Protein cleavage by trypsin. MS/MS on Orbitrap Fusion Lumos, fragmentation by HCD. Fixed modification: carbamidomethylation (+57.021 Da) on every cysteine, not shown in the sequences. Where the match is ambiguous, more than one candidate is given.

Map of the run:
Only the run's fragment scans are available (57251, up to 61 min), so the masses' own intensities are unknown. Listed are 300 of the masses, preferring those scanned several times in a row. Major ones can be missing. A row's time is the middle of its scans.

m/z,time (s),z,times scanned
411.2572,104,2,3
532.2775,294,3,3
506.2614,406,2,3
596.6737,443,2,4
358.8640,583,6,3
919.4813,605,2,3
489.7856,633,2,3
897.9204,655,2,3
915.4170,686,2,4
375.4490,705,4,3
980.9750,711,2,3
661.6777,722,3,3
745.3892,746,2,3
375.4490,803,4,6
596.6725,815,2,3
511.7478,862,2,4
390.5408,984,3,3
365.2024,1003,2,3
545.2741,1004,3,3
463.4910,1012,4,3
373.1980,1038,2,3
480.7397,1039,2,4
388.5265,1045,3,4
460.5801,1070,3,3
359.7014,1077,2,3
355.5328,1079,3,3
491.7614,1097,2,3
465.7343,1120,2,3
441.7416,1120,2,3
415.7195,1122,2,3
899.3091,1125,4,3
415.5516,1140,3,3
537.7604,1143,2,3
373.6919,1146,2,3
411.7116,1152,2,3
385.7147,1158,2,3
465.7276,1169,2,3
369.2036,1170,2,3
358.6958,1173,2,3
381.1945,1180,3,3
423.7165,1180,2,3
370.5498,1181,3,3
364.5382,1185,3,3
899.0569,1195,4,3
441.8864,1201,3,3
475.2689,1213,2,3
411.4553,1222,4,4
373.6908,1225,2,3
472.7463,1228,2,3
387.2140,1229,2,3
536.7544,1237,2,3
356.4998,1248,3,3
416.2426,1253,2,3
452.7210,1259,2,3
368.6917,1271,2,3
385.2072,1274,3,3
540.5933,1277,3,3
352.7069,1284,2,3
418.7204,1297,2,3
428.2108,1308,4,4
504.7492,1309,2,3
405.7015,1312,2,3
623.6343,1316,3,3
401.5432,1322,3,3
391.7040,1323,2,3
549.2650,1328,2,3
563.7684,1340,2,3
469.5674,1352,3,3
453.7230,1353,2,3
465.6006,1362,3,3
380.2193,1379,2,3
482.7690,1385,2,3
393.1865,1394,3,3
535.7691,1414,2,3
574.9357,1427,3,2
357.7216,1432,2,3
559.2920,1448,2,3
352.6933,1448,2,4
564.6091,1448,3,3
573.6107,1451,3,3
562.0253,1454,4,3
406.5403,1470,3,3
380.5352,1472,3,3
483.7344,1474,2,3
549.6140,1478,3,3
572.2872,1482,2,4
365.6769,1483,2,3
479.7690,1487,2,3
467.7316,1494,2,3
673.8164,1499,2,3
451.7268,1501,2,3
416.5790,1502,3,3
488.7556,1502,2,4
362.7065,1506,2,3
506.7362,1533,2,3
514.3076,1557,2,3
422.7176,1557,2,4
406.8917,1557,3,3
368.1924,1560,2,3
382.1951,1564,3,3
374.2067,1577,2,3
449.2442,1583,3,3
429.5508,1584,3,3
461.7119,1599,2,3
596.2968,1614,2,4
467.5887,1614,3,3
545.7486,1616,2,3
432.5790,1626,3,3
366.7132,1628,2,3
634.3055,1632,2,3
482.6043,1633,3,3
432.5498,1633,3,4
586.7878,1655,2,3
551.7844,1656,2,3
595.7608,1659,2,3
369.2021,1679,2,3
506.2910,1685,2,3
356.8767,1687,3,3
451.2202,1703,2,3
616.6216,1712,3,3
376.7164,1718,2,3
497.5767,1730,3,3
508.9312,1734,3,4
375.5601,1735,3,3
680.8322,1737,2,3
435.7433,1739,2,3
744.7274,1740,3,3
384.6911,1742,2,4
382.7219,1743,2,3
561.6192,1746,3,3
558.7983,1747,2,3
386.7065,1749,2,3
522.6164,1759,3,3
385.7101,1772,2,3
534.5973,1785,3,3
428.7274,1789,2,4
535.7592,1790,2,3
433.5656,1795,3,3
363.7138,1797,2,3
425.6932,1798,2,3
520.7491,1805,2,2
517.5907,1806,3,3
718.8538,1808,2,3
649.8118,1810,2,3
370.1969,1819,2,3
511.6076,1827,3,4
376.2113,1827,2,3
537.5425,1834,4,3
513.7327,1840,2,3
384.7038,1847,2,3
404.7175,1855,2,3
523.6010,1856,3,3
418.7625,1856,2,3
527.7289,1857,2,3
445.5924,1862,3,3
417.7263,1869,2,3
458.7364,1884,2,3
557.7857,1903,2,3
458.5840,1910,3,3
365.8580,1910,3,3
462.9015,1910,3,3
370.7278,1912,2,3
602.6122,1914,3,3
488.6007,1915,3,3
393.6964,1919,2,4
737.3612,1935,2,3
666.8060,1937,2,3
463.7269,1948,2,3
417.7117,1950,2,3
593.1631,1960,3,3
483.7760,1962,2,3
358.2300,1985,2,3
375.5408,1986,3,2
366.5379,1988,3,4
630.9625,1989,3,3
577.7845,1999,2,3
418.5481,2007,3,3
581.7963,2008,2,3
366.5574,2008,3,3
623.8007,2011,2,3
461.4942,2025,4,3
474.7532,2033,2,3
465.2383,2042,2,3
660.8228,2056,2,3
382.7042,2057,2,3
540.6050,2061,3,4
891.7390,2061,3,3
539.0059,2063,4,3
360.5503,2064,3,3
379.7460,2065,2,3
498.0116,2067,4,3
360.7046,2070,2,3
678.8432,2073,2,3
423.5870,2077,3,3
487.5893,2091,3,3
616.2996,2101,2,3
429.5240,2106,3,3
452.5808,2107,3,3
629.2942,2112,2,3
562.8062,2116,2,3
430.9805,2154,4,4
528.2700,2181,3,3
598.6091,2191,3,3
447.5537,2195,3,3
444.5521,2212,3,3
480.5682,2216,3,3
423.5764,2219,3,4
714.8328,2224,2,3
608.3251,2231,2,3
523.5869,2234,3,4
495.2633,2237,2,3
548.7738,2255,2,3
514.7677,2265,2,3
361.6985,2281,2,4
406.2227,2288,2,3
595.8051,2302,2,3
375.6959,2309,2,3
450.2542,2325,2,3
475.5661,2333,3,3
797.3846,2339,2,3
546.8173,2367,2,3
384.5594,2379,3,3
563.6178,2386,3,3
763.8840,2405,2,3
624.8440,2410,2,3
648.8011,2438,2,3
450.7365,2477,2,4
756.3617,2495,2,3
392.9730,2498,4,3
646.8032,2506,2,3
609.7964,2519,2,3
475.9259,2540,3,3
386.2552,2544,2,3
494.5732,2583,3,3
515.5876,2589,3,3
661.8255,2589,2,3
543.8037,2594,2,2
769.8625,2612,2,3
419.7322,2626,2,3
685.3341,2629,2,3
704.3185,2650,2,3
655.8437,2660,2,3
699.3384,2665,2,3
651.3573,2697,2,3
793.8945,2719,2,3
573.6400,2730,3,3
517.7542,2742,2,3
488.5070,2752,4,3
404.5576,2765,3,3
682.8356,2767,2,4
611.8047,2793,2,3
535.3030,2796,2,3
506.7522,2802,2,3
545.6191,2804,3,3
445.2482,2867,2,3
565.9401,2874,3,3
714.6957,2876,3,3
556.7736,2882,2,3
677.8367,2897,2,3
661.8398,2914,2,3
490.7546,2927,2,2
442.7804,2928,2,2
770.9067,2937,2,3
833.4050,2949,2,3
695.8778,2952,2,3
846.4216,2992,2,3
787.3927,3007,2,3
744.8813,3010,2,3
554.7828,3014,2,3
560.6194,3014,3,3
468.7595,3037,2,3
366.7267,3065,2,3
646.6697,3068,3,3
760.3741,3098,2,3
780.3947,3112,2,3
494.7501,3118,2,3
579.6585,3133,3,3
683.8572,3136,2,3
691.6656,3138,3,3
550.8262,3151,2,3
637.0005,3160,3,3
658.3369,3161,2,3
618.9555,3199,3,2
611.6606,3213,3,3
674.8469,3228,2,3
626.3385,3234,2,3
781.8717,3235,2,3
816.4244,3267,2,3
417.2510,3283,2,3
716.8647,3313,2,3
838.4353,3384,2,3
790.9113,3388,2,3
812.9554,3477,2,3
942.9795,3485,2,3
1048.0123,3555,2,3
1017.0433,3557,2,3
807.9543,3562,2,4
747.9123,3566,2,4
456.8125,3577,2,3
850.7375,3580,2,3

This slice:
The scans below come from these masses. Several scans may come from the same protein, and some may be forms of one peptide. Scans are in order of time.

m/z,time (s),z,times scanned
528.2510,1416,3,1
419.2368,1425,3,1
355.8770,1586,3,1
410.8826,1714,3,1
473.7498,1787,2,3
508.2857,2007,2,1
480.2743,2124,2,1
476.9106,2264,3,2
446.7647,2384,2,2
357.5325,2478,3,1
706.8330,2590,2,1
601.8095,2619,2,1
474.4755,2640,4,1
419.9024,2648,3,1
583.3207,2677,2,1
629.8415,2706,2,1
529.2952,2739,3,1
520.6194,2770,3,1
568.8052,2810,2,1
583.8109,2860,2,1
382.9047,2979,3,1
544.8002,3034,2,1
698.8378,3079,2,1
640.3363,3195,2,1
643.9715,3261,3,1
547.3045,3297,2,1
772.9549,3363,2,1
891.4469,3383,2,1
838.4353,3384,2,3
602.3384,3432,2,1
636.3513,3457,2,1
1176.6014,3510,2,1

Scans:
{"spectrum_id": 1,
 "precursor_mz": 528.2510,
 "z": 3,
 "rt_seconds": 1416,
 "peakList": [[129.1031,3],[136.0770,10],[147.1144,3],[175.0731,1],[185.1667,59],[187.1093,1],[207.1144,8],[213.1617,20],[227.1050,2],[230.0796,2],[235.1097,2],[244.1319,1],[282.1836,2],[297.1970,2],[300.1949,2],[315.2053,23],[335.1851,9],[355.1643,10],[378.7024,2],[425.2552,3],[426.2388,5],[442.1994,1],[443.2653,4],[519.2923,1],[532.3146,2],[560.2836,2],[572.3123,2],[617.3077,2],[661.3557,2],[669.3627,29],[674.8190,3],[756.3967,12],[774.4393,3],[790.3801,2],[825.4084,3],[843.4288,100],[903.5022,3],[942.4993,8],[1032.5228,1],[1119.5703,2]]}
Call: AYDNSEELEEQKK
Probability: 0.90
Assigned peaks: y(1) +K (147.11) | y(4) +EQK (532.31) | y(5) +E (661.36) | y(6) +L (774.44) | y(8) +EE (1032.52) | y(9) +S (1119.57) | y(9)^2+ (560.28) | y(10)^2+ +N (617.31) | y(11)^2+ +D (674.82) | b(2) +AY (235.11) | y(1)-H2O (129.10) | a(2) (207.11) | Imm-Y (136.08)
Looks chimeric with: LVSSPEQPAK (2+), giving b(2) (213.16) | b(3) (300.19) | y(3) (315.21) | y(4) (443.27) | y(5) (572.31) | y(6) (669.36) | y(7) (756.40) | y(8) (843.43) | y(9) (942.50)

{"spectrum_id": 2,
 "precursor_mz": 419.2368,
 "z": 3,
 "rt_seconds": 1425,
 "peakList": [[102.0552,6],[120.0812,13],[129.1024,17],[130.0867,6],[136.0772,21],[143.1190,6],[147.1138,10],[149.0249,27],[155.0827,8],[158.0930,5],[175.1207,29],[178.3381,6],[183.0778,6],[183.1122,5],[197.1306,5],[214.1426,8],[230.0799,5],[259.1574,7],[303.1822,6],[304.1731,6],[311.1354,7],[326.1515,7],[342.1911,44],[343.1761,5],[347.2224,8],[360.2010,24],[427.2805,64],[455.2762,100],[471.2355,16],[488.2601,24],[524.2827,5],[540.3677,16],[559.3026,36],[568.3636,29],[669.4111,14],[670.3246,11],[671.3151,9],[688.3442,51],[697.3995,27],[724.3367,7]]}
Call: RANILEAQGQR
Probability: 0.99
Assigned peaks: y(1) +R (175.12) | y(2) +Q (303.18) | y(3) +G (360.20) | y(4) +Q (488.26) | y(5) +A (559.30) | y(6) +E (688.34) | b(3) +RAN (342.19) | b(4) +I (455.28) | b(5) +L (568.36) | b(6) +E (697.40) | y(1)-NH3 (158.09) | y(3)-NH3 (343.18) | y(4)-NH3 (471.24) | y(6)-H2O (670.32) | y(6)-NH3 (671.32) | a(4) (427.28) | a(5) (540.37) | a(6) (669.41) | Imm-E (102.06)

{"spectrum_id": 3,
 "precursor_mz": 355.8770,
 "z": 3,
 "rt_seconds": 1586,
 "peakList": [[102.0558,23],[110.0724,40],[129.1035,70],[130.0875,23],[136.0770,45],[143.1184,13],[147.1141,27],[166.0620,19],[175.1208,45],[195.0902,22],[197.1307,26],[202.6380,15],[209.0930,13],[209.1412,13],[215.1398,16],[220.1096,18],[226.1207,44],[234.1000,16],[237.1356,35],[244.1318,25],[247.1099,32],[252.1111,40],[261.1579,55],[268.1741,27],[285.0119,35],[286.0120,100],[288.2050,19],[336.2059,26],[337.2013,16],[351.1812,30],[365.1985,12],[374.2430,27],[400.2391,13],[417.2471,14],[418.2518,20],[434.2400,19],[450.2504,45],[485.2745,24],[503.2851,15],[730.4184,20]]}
Call: VVHGGIELNK
Probability: 0.99
Assigned peaks: y(1) +K (147.11) | y(2) +N (261.16) | y(3) +L (374.24) | y(4) +E (503.29) | y(6)^2+ +GI (337.20) | y(7) +G (730.42) | y(8)^2+ +H (434.24) | b(3) +VVH (336.21) | b(5) +GG (450.25) | y(1)-H2O (129.10) | y(1)-NH3 (130.09) | y(2)-NH3 (244.13) | y(4)-H2O (485.27) | int. HGG (252.11) | int. VHGG (351.18) | int. HGGI (365.20) | Imm-E (102.06) | Imm-H (110.07)

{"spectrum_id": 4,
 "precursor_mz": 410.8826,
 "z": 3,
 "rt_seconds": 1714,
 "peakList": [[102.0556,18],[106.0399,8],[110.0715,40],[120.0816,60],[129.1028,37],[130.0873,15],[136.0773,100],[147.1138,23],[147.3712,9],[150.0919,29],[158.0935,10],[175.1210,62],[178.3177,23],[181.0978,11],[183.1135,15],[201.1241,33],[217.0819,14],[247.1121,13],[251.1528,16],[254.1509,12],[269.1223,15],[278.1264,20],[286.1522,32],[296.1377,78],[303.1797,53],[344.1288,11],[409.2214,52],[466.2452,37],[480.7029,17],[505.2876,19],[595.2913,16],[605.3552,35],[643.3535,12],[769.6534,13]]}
Call: SAHLINEYQR
Probability: 0.99
Assigned peaks: y(1) +R (175.12) | y(2) +Q (303.18) | y(3) +Y (466.25) | y(4) +E (595.29) | b(3) +SAH (296.14) | b(4) +L (409.22) | y(1)-NH3 (158.09) | y(2)-NH3 (286.15) | b(3)-H2O (278.13) | int. HL (251.15) | Imm-E (102.06) | Imm-H (110.07) | Imm-Y (136.08)

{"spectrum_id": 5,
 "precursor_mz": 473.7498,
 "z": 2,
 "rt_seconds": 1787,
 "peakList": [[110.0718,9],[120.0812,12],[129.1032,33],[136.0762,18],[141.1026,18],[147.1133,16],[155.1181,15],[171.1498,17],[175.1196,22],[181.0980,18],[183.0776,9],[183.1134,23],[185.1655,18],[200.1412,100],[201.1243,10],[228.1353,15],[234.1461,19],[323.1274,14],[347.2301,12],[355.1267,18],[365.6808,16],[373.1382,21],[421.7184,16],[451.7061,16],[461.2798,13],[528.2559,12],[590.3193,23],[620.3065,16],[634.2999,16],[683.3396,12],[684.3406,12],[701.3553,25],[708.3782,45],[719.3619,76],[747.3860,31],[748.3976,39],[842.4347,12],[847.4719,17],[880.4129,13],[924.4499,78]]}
Call: NIEENLSK
Probability: 0.99
Assigned peaks: y(1) +K (147.11) | y(2) +S (234.15) | y(3) +L (347.23) | y(4) +N (461.28) | y(5) +E (590.32) | y(6) +E (719.36) | b(2) +NI (228.14) | y(1)-H2O (129.10) | y(6)-H2O (701.36) | a(2) (200.14) | int. EEN-H2O (355.13) | int. EEN (373.14)

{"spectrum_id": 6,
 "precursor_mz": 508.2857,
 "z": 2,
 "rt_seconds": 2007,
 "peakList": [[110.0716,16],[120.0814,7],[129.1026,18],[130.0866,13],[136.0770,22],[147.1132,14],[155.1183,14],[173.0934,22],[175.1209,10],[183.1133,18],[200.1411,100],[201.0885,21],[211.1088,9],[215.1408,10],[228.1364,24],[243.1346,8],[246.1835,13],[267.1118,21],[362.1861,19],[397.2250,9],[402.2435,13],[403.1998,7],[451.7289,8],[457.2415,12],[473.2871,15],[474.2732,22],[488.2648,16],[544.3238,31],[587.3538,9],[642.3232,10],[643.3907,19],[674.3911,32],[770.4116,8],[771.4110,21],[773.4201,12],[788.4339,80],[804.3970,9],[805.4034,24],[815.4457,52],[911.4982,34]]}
Call: NLNSLNNVK
Probability: 0.99
Assigned peaks: y(1) +K (147.11) | y(2) +V (246.18) | y(4) +NN (474.27) | y(5) +L (587.35) | y(6) +S (674.39) | y(7) +N (788.43) | b(2) +NL (228.14) | y(1)-H2O (129.10) | y(1)-NH3 (130.09) | y(4)-NH3 (457.24) | y(7)-H2O (770.41) | y(7)-NH3 (771.41) | b(2)-NH3 (211.11) | a(2) (200.14)
Looks chimeric with: AEGDVAALNR (2+), giving y(1) (175.12) | b(2) (201.09) | y(4) (473.29) | y(5) (544.32) | y(6) (643.39) | y(8) (815.45)

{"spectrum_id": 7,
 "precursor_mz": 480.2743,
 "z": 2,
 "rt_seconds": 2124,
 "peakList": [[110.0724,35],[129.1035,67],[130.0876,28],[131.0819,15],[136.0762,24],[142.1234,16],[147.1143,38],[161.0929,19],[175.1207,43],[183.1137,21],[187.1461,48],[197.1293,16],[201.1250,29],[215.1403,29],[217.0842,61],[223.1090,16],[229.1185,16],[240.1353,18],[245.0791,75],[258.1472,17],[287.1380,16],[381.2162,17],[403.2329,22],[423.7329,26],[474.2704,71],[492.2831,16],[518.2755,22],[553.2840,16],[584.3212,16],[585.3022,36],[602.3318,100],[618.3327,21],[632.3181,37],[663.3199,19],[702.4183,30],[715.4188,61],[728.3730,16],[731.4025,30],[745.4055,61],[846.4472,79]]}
Call: LTLNHSFK
Probability: 0.99
Assigned peaks: y(1) +K (147.11) | y(3) +SF (381.22) | y(4) +H (518.28) | y(5) +N (632.32) | y(6) +L (745.41) | y(7) +T (846.45) | y(7)^2+ (423.73) | b(2) +LT (215.14) | y(1)-H2O (129.10) | y(1)-NH3 (130.09) | y(6)-NH3 (728.37) | b(2)-H2O (197.13) | a(2) (187.15) | Imm-H (110.07)

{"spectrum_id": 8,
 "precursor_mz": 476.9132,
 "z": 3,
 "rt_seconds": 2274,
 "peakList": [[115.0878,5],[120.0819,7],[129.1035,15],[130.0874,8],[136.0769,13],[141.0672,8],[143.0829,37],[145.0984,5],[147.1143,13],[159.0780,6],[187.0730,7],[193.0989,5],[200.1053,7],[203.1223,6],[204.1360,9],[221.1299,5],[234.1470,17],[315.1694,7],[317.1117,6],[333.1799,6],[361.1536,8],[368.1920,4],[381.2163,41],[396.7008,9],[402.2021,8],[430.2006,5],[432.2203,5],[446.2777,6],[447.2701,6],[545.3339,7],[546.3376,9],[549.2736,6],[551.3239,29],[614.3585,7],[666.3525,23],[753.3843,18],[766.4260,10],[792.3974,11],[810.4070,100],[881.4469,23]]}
Call: ATTFQEHGPELAK
Probability: 0.90
Assigned peaks: y(1) +K (147.11) | y(6) (614.36) | b(5) (549.27) | y(1)-H2O (129.10) | y(1)-NH3 (130.09) | y(8)-NH3^2+ (432.22) | a(2) (145.10) | Imm-F (120.08)

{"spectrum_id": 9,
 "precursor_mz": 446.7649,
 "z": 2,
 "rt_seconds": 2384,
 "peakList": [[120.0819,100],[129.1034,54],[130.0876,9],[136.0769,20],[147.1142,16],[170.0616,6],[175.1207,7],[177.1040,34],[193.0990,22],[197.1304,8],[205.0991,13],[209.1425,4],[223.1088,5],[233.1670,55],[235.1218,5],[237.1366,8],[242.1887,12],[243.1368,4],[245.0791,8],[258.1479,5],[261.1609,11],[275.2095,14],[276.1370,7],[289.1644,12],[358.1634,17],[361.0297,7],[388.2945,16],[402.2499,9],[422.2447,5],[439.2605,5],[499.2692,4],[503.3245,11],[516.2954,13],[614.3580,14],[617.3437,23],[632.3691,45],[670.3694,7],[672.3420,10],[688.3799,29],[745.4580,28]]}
Call: FLEDLKK
Probability: 0.98
Assigned peaks: y(1) +K (147.11) | y(2) +K (275.21) | y(3) +L (388.29) | y(4) +D (503.32) | y(5) +E (632.37) | y(6) +L (745.46) | b(2) +FL (261.16) | y(1)-H2O (129.10) | y(1)-NH3 (130.09) | y(5)-H2O (614.36) | a(2) (233.17) | int. LK (242.19) | int. LE (243.14) | int. ED (245.08) | int. LED (358.16) | Imm-F (120.08)

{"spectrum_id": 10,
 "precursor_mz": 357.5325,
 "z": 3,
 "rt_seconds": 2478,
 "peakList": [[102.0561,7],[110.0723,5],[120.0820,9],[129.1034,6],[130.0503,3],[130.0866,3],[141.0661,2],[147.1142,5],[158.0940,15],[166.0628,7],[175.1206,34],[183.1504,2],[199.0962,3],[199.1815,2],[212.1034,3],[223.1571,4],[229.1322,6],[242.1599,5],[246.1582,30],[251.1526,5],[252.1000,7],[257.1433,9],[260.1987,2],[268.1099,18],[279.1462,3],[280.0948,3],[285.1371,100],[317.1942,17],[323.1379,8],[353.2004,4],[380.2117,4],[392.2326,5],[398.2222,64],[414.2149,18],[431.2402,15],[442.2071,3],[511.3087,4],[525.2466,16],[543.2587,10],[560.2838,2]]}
Call: FHILENAAR
Probability: 0.99
Assigned peaks: y(1) +R (175.12) | y(2) +A (246.16) | y(3) +A (317.19) | y(4) +N (431.24) | y(5) +E (560.28) | b(2) +FH (285.14) | b(3) +I (398.22) | b(4) +L (511.31) | y(1)-NH3 (158.09) | y(2)-NH3 (229.13) | y(4)-NH3 (414.21) | y(5)-NH3 (543.26) | b(3)-H2O (380.21) | a(2) (257.14) | int. HI-CO (223.16) | int. HI (251.15) | Imm-E (102.06) | Imm-H (110.07) | Imm-F (120.08)

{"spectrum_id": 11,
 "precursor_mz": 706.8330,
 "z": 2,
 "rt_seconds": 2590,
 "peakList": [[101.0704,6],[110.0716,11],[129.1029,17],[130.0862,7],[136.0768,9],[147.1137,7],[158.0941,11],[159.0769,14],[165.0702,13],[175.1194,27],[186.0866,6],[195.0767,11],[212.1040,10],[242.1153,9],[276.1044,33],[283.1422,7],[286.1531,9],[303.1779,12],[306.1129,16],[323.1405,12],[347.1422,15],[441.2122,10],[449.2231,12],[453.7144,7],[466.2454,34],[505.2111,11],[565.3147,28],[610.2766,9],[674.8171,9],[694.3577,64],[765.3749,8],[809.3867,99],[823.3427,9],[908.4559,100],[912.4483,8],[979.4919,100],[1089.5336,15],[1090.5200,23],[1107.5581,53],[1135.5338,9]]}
Call: SAM[+15.9949]QAVDEVYQR
Probability: 0.99
Assigned peaks: y(1) +R (175.12) | y(2) +Q (303.18) | y(3) +Y (466.25) | y(4) +V (565.31) | y(5) +E (694.36) | y(6) +D (809.39) | y(7) +V (908.46) | y(8) +A (979.49) | y(9) +Q (1107.56) | b(2) +SA (159.08) | b(3) +M[+15.9949] (306.11) | b(5) +QA (505.21) | y(1)-NH3 (158.09) | y(2)-NH3 (286.15) | y(3)-NH3 (449.22) | y(9)-H2O (1089.53) | y(9)-NH3 (1090.52) | b(3)-CH4SO (242.12) | b(5)-CH4SO (441.21) | int. M[+15.9949]Q (276.10) | int. AM[+15.9949]Q (347.14) | Imm-Q (101.07) | Imm-Y (136.08)

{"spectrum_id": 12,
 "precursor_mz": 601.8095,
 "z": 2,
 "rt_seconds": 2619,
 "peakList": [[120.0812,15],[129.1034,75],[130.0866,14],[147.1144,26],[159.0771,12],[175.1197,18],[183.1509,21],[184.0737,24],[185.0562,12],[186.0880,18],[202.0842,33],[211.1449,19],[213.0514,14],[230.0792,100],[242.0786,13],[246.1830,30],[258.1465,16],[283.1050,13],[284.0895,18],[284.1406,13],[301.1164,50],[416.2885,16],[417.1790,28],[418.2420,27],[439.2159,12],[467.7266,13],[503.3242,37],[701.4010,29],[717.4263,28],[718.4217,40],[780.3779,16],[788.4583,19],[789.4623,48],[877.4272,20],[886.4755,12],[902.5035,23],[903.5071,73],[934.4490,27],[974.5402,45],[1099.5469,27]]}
Call: NDANADVSGIVK
Probability: 0.99
Assigned peaks: y(1) +K (147.11) | y(2) +V (246.18) | y(4) +GI (416.29) | y(5) +S (503.32) | y(7) +DV (717.43) | y(8) +A (788.46) | y(9) +N (902.50) | b(2) +ND (230.08) | b(3) +A (301.12) | y(1)-H2O (129.10) | y(1)-NH3 (130.09) | b(2)-NH3 (213.05) | b(3)-H2O (283.11) | b(3)-NH3 (284.09) | a(2) (202.08) | int. SGI (258.15)

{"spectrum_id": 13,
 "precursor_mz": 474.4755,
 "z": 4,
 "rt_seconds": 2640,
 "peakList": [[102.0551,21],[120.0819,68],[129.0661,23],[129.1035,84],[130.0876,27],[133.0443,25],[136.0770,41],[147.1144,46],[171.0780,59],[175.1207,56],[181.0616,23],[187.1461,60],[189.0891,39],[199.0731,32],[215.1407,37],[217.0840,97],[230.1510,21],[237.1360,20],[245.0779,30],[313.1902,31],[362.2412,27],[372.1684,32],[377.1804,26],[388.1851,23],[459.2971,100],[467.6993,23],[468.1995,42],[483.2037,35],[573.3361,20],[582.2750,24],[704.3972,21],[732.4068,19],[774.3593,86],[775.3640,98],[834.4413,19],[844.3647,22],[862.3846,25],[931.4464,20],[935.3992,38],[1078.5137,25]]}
Call: TDESFHVFDENNPSKK as its M+1 isotope
Probability: 0.90
Assigned peaks: y(1) +K (147.11) | y(3) +SK (362.24) | y(4) +P (459.30) | y(4)^2+ (230.15) | y(5) +N (573.34) | y(8) +DEN (931.45) | y(9) +F (1078.51) | b(2) +TD (217.08) | y(1)-H2O (129.10) | y(1)-NH3 (130.09) | b(2)-H2O (199.07) | a(2) (189.09) | int. PSK (313.19) | int. SFH (372.17) | Imm-E (102.06) | Imm-F (120.08)

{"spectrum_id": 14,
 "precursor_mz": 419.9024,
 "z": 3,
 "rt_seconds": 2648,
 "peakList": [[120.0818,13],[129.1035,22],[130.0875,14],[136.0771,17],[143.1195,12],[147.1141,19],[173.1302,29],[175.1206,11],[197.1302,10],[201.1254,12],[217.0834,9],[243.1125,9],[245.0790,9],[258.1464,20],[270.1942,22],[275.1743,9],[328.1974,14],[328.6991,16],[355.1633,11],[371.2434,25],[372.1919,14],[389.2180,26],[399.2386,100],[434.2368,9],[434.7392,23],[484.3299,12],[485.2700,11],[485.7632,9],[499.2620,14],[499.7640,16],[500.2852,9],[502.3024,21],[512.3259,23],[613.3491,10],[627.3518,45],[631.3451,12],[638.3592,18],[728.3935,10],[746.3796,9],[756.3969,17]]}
Call: RLEIDELNQK
Probability: 0.99
Assigned peaks: y(1) +K (147.11) | y(2) +Q (275.17) | y(3) +N (389.22) | y(4) +L (502.30) | y(5) +E (631.35) | y(6) +D (746.38) | b(2) +RL (270.19) | b(3) +E (399.24) | b(4) +I (512.33) | b(5) +D (627.35) | b(6) +E (756.40) | y(1)-H2O (129.10) | y(1)-NH3 (130.09) | y(2)-NH3 (258.15) | y(3)-NH3 (372.19) | a(3) (371.24) | a(4) (484.33) | int. DE-CO (217.08) | int. NQ (243.11) | int. DE (245.08)

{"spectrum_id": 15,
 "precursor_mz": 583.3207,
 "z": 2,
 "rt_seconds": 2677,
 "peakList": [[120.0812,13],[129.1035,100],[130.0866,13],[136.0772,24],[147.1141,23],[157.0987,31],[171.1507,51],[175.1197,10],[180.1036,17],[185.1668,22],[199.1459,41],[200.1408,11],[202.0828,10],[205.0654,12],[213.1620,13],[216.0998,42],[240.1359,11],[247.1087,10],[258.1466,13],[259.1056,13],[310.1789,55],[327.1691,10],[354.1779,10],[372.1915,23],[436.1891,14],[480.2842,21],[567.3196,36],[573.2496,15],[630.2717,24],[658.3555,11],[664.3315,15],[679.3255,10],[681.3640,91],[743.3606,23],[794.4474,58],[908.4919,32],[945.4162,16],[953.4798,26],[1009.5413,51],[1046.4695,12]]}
Call: GVTNINSGIYK
Probability: 0.99
Assigned peaks: y(1) +K (147.11) | y(2) +Y (310.18) | y(4) +GI (480.28) | y(5) +S (567.32) | y(6) +N (681.36) | y(7) +I (794.45) | y(8) +N (908.49) | y(9) +T (1009.54) | b(2) +GV (157.10) | b(3) +T (258.15) | b(4) +N (372.19) | y(1)-NH3 (130.09) | y(6)-NH3 (664.33) | b(3)-H2O (240.14) | b(4)-H2O (354.18) | a(2) (129.10) | int. NS (202.08) | int. TN (216.10) | int. NSG (259.11) | Imm-Y (136.08)

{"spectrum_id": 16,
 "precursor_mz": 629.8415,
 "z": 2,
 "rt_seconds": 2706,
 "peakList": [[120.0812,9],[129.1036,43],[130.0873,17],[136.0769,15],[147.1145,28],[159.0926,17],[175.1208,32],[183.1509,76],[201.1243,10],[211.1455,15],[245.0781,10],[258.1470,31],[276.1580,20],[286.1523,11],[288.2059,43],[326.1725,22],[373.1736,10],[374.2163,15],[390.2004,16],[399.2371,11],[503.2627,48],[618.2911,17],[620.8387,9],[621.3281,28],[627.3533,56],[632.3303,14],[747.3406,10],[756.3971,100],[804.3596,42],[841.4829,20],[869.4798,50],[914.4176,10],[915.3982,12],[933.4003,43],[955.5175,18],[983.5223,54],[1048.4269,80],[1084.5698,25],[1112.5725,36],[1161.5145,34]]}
Compared with scan 14, the neutral mass is about 0.98 Da heavier. The peaks in common include scan 14's b(3), b(5), b(6) and y(1). Shifted by that mass: that scan's y(2) to 276.16, y(3) to 390.20, y(5) to 632.33.
Call: RLEIDELNQ[+0.9840]K
Probability: 0.99
Assigned peaks: y(1) +K (147.11) | y(2) +Q[+0.9840] (276.16) | y(3) +N (390.20) | y(5) +EL (632.33) | b(3) +RLE (399.24) | b(5) +ID (627.35) | b(6) +E (756.40) | b(7) +L (869.48) | b(8) +N (983.52) | b(9) +Q[+0.9840] (1112.57) | y(1)-H2O (129.10) | y(1)-NH3 (130.09) | y(2)-H2O (258.15) | y(3)-NH3 (373.17) | y(9)-H2O (1084.57) | a(7) (841.48) | parent-H2O^2+ (620.84) | parent-NH3^2+ (621.33) | int. DE (245.08)

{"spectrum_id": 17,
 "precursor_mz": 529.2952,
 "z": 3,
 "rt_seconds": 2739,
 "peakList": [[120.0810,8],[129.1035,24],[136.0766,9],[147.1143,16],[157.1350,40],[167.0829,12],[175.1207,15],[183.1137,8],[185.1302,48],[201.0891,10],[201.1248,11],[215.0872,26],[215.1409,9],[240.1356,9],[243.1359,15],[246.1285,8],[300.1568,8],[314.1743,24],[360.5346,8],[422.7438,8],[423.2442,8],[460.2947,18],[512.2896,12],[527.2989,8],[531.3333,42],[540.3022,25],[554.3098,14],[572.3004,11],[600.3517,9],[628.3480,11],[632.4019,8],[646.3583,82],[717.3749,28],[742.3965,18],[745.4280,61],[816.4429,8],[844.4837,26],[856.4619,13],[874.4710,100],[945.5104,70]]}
Call: RQLETNPDTIASIK
Probability: 0.90
Assigned peaks: y(1) +K (147.11) | y(6) (632.40) | y(8) +PD (844.48) | y(8)^2+ (422.74) | b(4) (527.30) | b(5) +T (628.35) | b(6) +N (742.40) | y(1)-H2O (129.10) | y(4)-NH3^2+ (201.12) | a(5) (600.35) | y(8)^2+ M+1 (423.24)
Looks chimeric with: IAEVDASVVR (2+), giving y(1) (175.12) | b(2) (185.13) | b(3) (314.17) | y(4) (460.29) | y(5) (531.33) | y(6) (646.36) | y(7) (745.43) | y(8) (874.47) | y(9) (945.51)

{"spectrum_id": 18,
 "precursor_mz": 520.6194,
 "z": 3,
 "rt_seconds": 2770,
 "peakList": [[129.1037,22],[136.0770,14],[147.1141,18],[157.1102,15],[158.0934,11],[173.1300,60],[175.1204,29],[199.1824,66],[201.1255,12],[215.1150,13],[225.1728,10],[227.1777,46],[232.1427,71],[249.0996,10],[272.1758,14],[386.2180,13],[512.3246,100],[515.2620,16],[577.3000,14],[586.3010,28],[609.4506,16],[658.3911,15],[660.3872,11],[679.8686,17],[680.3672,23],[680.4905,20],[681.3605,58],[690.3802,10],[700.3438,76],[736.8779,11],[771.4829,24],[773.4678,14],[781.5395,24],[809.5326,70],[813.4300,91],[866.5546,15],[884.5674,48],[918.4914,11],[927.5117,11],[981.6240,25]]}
Call: IEN[+0.9840]GKVEVLTATER
Probability: 0.55
Assigned peaks: y(1) +R (175.12) | y(5) (577.30) | y(6) +L (690.38) | y(8) +EV (918.49) | y(1)-H2O (157.11) | y(1)-NH3 (158.09) | y(7)-H2O^2+ (386.22)

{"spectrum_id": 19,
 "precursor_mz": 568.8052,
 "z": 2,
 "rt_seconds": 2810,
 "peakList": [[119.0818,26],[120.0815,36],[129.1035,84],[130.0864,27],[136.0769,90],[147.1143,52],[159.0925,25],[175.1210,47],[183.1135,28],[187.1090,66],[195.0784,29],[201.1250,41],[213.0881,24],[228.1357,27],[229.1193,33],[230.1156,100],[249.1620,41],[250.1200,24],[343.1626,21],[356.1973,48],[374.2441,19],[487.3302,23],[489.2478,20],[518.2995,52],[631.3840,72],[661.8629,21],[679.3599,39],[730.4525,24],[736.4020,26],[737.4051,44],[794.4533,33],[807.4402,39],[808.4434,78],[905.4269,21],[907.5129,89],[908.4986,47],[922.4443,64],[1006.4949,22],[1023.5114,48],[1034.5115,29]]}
Call: LDNYINSAVK
Probability: 0.99
Assigned peaks: y(1) +K (147.11) | y(5) (518.30) | y(6) +I (631.38) | y(7) +Y (794.45) | y(8) +N (908.50) | y(9) +D (1023.51) | b(2) +LD (229.12) | b(3) +N (343.16) | y(1)-H2O (129.10) | y(1)-NH3 (130.09) | y(9)-NH3 (1006.49) | a(2) (201.13) | Imm-Y (136.08)

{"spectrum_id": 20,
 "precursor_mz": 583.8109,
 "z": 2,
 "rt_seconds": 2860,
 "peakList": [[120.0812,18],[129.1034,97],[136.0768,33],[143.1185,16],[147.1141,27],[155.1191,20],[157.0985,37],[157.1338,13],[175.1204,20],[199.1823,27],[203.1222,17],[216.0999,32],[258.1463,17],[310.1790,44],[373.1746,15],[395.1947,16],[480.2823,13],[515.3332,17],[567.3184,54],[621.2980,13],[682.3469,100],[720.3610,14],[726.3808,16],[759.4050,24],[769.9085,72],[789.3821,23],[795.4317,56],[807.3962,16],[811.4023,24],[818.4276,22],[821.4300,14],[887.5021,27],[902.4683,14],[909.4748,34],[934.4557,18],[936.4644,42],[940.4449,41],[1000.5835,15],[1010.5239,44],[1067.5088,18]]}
Compared with scan 15, this peptide measures about 0.98 Da heavier. Shared peaks include that scan's b(2), b(3), y(1), y(2), y(4) and y(5). Shifted by that mass: that scan's y(6) to 682.35, y(7) to 795.43, y(8) to 909.47, y(9) to 1010.52.
Call: GVTNIN[+0.9840]SGIYK
Probability: 0.99
Assigned peaks: y(1) +K (147.11) | y(2) +Y (310.18) | y(4) +GI (480.28) | y(5) +S (567.32) | y(6) +N[+0.9840] (682.35) | y(7) +I (795.43) | y(8) +N (909.47) | y(9) +T (1010.52) | b(2) +GV (157.10) | b(3) +T (258.15) | a(2) (129.10) | int. TN (216.10) | int. IN[+0.9840]SG (373.17) | Imm-Y (136.08)

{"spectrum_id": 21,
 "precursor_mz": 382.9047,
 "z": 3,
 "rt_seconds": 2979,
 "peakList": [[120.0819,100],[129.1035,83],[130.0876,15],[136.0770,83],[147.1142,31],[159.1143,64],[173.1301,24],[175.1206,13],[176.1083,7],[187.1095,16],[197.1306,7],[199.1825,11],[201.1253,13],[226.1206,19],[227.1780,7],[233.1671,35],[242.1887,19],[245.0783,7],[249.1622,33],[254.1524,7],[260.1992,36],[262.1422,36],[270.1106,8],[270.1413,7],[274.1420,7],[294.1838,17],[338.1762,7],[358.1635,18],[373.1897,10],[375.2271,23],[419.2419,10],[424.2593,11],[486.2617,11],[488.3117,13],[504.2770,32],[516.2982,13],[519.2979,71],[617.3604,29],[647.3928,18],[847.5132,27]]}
Call: ISVSLKPQFK
Probability: 0.99
Assigned peaks: y(1) +K (147.11) | y(2) +F (294.18) | y(4) +PQ (519.30) | y(5) +K (647.39) | y(7) +SL (847.51) | y(7)^2+ (424.26) | b(2) +IS (201.13) | y(1)-H2O (129.10) | y(1)-NH3 (130.09) | a(2) (173.13) | int. SVS (274.14) | int. PQF (373.19) | Imm-F (120.08)

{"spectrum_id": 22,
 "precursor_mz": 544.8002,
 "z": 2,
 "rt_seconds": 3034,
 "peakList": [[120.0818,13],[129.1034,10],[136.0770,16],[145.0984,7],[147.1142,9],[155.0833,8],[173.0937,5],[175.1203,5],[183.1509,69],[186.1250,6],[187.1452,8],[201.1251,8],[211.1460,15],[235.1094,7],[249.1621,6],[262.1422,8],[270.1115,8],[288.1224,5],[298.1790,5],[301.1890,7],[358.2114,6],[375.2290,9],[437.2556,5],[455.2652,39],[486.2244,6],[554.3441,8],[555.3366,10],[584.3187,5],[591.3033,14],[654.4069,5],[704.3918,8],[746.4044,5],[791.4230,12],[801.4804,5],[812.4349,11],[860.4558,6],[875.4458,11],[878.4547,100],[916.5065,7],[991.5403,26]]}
Call: PISSLSELDK
Probability: 0.99
Assigned peaks: y(1) +K (147.11) | y(2) +D (262.14) | y(3) +L (375.23) | y(5) +SE (591.30) | y(6) +L (704.39) | y(7) +S (791.42) | y(8) +S (878.45) | y(9) +I (991.54) | b(2) +PI (211.15) | b(3) +S (298.18) | y(1)-H2O (129.10) | a(2) (183.15) | int. IS (201.13)

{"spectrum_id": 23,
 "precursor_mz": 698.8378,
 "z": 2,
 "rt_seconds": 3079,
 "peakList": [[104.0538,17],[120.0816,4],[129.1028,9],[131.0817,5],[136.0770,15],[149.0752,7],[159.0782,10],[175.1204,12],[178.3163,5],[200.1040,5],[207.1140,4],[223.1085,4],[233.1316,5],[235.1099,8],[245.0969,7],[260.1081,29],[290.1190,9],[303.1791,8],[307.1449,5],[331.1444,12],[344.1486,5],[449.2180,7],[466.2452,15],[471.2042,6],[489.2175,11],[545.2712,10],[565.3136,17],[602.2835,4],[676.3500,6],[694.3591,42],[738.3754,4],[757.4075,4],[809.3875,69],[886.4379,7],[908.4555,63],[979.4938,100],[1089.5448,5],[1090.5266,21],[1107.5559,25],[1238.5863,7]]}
Against scan 11, this peptide measures about 15.99 Da lighter. Shared peaks include scan 11's y(2), y(3), y(4), y(5), y(6), y(7), y(8) and y(9). Moved by the same mass: scan 11's b(3) to 290.12, b(5) to 489.22.
Call: SAMQAVDEVYQR
Probability: 0.99
Assigned peaks: y(1) +R (175.12) | y(2) +Q (303.18) | y(3) +Y (466.25) | y(4) +V (565.31) | y(5) +E (694.36) | y(6) +D (809.39) | y(7) +V (908.46) | y(8) +A (979.49) | y(9) +Q (1107.56) | y(10) +M (1238.59) | b(2) +SA (159.08) | b(3) +M (290.12) | b(5) +QA (489.22) | y(3)-NH3 (449.22) | y(5)-H2O (676.35) | y(9)-H2O (1089.54) | y(9)-NH3 (1090.53) | y(9)-H2O^2+ (545.27) | b(5)-H2O (471.20) | a(2) (131.08) | int. QA (200.10) | int. MQ (260.11) | int. AMQ (331.14) | int. VDE (344.15) | Imm-M (104.05) | Imm-Y (136.08)

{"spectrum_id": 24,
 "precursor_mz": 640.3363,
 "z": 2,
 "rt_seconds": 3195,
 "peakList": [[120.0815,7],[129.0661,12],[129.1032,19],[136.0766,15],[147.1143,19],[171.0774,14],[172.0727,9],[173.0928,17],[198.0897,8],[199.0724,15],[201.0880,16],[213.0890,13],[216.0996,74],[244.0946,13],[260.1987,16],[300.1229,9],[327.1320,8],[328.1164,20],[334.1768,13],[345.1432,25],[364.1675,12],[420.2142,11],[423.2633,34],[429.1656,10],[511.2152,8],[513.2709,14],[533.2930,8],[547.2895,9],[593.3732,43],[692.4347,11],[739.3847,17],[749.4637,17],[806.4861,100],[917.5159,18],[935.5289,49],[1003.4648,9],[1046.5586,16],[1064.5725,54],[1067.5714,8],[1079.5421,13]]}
Call: TNEEGGVGLYLK
Probability: 0.99
Assigned peaks: y(1) +K (147.11) | y(2) +L (260.20) | y(3) +Y (423.26) | y(5) +GL (593.37) | y(6) +V (692.43) | y(7) +G (749.46) | y(8) +G (806.49) | y(9) +E (935.53) | y(10) +E (1064.57) | b(2) +TN (216.10) | b(3) +E (345.14) | y(1)-H2O (129.10) | y(9)-H2O (917.52) | y(10)-H2O (1046.56) | b(2)-H2O (198.09) | b(2)-NH3 (199.07) | b(3)-H2O (327.13) | b(3)-NH3 (328.12) | int. NE (244.09) | int. GLY (334.18) | Imm-Y (136.08)

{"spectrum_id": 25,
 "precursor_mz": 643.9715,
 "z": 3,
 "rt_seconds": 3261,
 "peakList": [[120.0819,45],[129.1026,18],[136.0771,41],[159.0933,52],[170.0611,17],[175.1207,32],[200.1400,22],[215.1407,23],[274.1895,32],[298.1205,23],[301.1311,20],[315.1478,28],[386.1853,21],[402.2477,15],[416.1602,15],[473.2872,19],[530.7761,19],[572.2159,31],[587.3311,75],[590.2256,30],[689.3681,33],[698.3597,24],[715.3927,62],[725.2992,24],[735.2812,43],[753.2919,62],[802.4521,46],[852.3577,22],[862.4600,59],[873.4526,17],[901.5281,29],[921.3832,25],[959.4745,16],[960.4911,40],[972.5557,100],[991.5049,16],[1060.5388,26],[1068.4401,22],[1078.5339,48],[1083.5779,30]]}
Call: HYDSSYVSEFQNANLR
Probability: 0.99
Assigned peaks: y(1) +R (175.12) | y(3) +NL (402.25) | y(4) +A (473.29) | y(5) +N (587.33) | y(6) +Q (715.39) | y(7) +F (862.46) | y(8) +E (991.50) | y(9) +S (1078.53) | b(2) +HY (301.13) | b(3) +D (416.16) | b(5) +SS (590.23) | b(6) +Y (753.29) | b(7) +V (852.36) | b(9) +SE (1068.44) | y(6)-NH3 (698.36) | b(5)-H2O (572.22) | b(6)-H2O (735.28) | b(8)-H2O (921.38) | a(6) (725.30) | Imm-F (120.08) | Imm-Y (136.08)
Looks chimeric with: WQAVLAQTDVR (2+), giving y(2) (274.19) | b(2) (315.15) | b(3) (386.19) | y(6) (689.37) | y(7) (802.45) | y(9) (972.56)

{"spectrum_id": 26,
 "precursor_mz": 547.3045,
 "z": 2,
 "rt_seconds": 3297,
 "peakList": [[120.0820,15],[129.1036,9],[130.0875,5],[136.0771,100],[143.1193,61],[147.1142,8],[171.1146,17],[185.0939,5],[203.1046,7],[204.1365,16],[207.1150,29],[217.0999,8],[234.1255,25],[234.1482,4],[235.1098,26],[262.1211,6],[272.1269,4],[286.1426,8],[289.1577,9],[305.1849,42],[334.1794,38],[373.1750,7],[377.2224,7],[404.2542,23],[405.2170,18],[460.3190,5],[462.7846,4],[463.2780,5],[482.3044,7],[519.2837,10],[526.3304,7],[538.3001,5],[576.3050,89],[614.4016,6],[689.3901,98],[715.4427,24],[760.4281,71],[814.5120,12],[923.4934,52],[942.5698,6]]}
Call: GIYALGDVTGK
Probability: 0.99
Assigned peaks: y(1) +K (147.11) | y(2) +G (204.14) | y(3) +T (305.18) | y(4) +V (404.25) | y(5) +D (519.28) | y(6) +G (576.31) | y(7) +L (689.39) | y(8) +A (760.43) | y(9) +Y (923.49) | b(2) +GI (171.11) | b(3) +Y (334.18) | b(4) +A (405.22) | y(1)-H2O (129.10) | y(1)-NH3 (130.09) | a(2) (143.12) | a(4) (377.22) | parent-H2O^2+ (538.30) | int. YA-CO (207.12) | int. YA (235.11) | int. GDV (272.13) | int. LGD (286.14) | int. GDVT (373.18) | Imm-Y (136.08)

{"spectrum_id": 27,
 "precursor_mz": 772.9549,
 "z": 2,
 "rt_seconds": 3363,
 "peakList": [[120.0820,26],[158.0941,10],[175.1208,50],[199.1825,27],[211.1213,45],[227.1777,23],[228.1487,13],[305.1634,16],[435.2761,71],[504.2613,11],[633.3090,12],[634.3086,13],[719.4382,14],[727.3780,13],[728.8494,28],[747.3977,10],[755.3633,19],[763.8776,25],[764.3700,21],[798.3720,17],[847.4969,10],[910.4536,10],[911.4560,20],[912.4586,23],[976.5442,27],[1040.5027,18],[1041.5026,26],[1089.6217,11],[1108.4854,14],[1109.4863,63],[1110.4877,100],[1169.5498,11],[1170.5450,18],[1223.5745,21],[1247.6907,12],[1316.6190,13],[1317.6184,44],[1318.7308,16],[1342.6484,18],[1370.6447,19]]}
Call: ILAGTIEQTSGTILK
Probability: 0.90
Assigned peaks: y(7) (719.44) | y(8) +Q (847.50) | y(9) +E (976.54) | y(10) +I (1089.62) | y(12) +GT (1247.69) | y(13) +A (1318.73) | b(2) +IL (227.18) | a(2) (199.18)
Looks chimeric with: ARFEELCSDLFR (2+), giving y(1) (175.12) | b(2) (228.15) | y(3) (435.28) | b(4) (504.26) | b(5) (633.31) | y(7) (910.45) | b(9) (1108.49)

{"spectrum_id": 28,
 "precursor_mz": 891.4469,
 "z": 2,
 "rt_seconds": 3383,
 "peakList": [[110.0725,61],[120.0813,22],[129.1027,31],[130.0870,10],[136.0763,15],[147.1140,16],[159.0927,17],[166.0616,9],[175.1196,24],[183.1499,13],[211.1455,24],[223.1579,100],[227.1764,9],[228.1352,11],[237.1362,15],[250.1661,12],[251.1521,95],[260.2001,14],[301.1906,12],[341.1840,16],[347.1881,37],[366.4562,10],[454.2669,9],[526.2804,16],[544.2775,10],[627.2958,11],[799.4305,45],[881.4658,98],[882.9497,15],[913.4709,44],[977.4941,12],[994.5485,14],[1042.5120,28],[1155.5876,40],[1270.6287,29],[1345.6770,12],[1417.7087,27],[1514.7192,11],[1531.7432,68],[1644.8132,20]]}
Call: HLNFDIENPNWINR
Probability: 0.99
Assigned peaks: y(1) +R (175.12) | y(6) (799.43) | y(7) +N (913.47) | y(8) +E (1042.51) | y(9) +I (1155.59) | y(10) +D (1270.63) | y(11) +F (1417.71) | y(12) +N (1531.74) | y(13) +L (1644.81) | b(2) +HL (251.15) | b(5) +NFD (627.30) | y(12)-NH3 (1514.72) | b(3)-H2O (347.19) | a(2) (223.16) | parent-NH3^2+ (882.95) | int. LN (228.14) | Imm-H (110.07) | Imm-F (120.08) | Imm-W (159.09)

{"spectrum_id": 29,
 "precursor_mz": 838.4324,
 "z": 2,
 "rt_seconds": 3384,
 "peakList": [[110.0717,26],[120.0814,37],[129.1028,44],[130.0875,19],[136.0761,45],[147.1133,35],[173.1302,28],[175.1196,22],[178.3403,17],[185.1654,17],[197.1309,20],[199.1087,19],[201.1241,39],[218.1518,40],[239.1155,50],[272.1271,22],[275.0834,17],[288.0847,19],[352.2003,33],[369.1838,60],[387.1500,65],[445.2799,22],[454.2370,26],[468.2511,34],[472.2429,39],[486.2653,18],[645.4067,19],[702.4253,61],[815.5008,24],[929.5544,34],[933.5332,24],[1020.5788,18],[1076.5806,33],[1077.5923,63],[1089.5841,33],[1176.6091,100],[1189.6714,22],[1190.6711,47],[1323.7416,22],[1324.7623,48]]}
Call: VGDDISCNLGSLNIAK
Probability: 0.90
Assigned peaks: y(1) +K (147.11) | y(2) +A (218.15) | y(4) +NI (445.28) | y(6) +SL (645.41) | y(7) +G (702.43) | y(8) +L (815.50) | y(9) +N (929.55) | y(10) +C (1089.58) | y(11) +S (1176.61) | b(3) +VGD (272.13) | b(4) +D (387.15) | y(1)-NH3 (130.09) | y(2)-NH3 (201.12) | a(2) (129.10) | int. GDD (288.08)

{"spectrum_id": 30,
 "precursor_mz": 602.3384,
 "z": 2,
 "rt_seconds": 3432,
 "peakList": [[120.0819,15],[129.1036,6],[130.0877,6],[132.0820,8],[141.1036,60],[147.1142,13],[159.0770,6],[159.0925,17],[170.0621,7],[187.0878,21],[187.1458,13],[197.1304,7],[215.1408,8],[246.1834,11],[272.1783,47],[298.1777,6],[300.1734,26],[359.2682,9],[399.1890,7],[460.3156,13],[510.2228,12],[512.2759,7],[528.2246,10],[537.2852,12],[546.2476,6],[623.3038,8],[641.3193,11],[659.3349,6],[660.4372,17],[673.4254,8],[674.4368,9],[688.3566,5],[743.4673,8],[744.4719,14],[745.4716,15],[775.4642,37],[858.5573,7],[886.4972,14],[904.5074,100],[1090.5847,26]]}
Call: LWEDSLTLVK
Probability: 0.99
Assigned peaks: y(1) +K (147.11) | y(2) +V (246.18) | y(3) +L (359.27) | y(4) +T (460.32) | y(6) +SL (660.44) | y(7) +D (775.46) | y(8) +E (904.51) | y(9) +W (1090.58) | b(2) +LW (300.17) | y(1)-H2O (129.10) | y(1)-NH3 (130.09) | y(8)-H2O (886.50) | y(9)-NH3^2+ (537.29) | a(2) (272.18) | int. LT-CO (187.15) | int. LT-H2O (197.13) | int. LT (215.14) | Imm-W (159.09)

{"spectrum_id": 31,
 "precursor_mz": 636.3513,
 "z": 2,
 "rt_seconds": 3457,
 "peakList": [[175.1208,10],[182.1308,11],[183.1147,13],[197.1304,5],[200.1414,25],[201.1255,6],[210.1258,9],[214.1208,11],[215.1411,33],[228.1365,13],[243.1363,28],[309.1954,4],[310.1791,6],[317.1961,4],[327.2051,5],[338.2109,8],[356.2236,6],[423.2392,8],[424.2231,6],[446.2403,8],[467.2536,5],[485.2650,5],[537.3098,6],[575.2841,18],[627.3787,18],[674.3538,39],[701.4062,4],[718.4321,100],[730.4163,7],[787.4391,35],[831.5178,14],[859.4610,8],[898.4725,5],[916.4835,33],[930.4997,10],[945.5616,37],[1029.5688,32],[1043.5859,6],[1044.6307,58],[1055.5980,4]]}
Call: EILEIVEEAAR
Probability: 0.99
Assigned peaks: y(1) +R (175.12) | y(3) +AA (317.20) | y(4) +E (446.24) | y(5) +E (575.28) | y(6) +V (674.35) | y(7) +I (787.44) | y(8) +E (916.48) | y(9) +L (1029.57) | b(2) +EI (243.14) | b(3) +L (356.22) | b(4) +E (485.27) | y(8)-H2O (898.47) | b(3)-H2O (338.21) | b(4)-H2O (467.25) | a(2) (215.14)
Looks chimeric with: QVVNIPSFIVR (2+), giving b(2) (228.14) | b(3) (327.21) | y(6) (718.43) | y(7) (831.52) | y(8) (945.56) | y(9) (1044.63)

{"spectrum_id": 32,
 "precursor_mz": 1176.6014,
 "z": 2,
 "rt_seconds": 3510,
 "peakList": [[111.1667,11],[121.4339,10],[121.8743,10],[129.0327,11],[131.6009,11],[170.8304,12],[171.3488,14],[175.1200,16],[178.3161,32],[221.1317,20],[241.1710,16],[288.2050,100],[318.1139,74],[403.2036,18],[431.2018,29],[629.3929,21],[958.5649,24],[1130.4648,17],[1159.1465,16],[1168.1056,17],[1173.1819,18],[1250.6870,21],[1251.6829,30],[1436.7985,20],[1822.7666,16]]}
Call: AMDLLDEEGKEYSIELIDLR
Probability: 0.90
Assigned peaks: y(1) +R (175.12) | y(2) +L (288.21) | y(8) (958.56) | b(3) +AMD (318.11) | b(4) +L (431.20) | a(4) (403.20)

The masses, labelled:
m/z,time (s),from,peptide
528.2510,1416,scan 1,AYDNSEELEEQKK
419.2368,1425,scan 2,RANILEAQGQR
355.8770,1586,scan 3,VVHGGIELNK
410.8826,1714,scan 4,SAHLINEYQR
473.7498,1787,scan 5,NIEENLSK
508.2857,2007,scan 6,NLNSLNNVK
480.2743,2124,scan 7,LTLNHSFK
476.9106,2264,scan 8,ATTFQEHGPELAK
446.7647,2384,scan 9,FLEDLKK
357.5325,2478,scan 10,FHILENAAR
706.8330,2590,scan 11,SAM[+15.9949]QAVDEVYQR
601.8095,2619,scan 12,NDANADVSGIVK
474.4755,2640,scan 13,TDESFHVFDENNPSKK as its M+1 isotope
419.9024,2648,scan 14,RLEIDELNQK
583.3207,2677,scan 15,GVTNINSGIYK
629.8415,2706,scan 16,RLEIDELNQ[+0.9840]K
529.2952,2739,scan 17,RQLETNPDTIASIK
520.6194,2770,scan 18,IEN[+0.9840]GKVEVLTATER (uncertain)
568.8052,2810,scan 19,LDNYINSAVK
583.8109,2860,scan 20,GVTNIN[+0.9840]SGIYK
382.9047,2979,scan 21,ISVSLKPQFK
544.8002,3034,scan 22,PISSLSELDK
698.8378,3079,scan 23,SAMQAVDEVYQR
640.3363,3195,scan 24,TNEEGGVGLYLK
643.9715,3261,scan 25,HYDSSYVSEFQNANLR
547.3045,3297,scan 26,GIYALGDVTGK
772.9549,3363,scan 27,ILAGTIEQTSGTILK
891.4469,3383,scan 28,HLNFDIENPNWINR
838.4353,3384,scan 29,VGDDISCNLGSLNIAK
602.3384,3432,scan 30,LWEDSLTLVK
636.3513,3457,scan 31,EILEIVEEAAR
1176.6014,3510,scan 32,AMDLLDEEGKEYSIELIDLR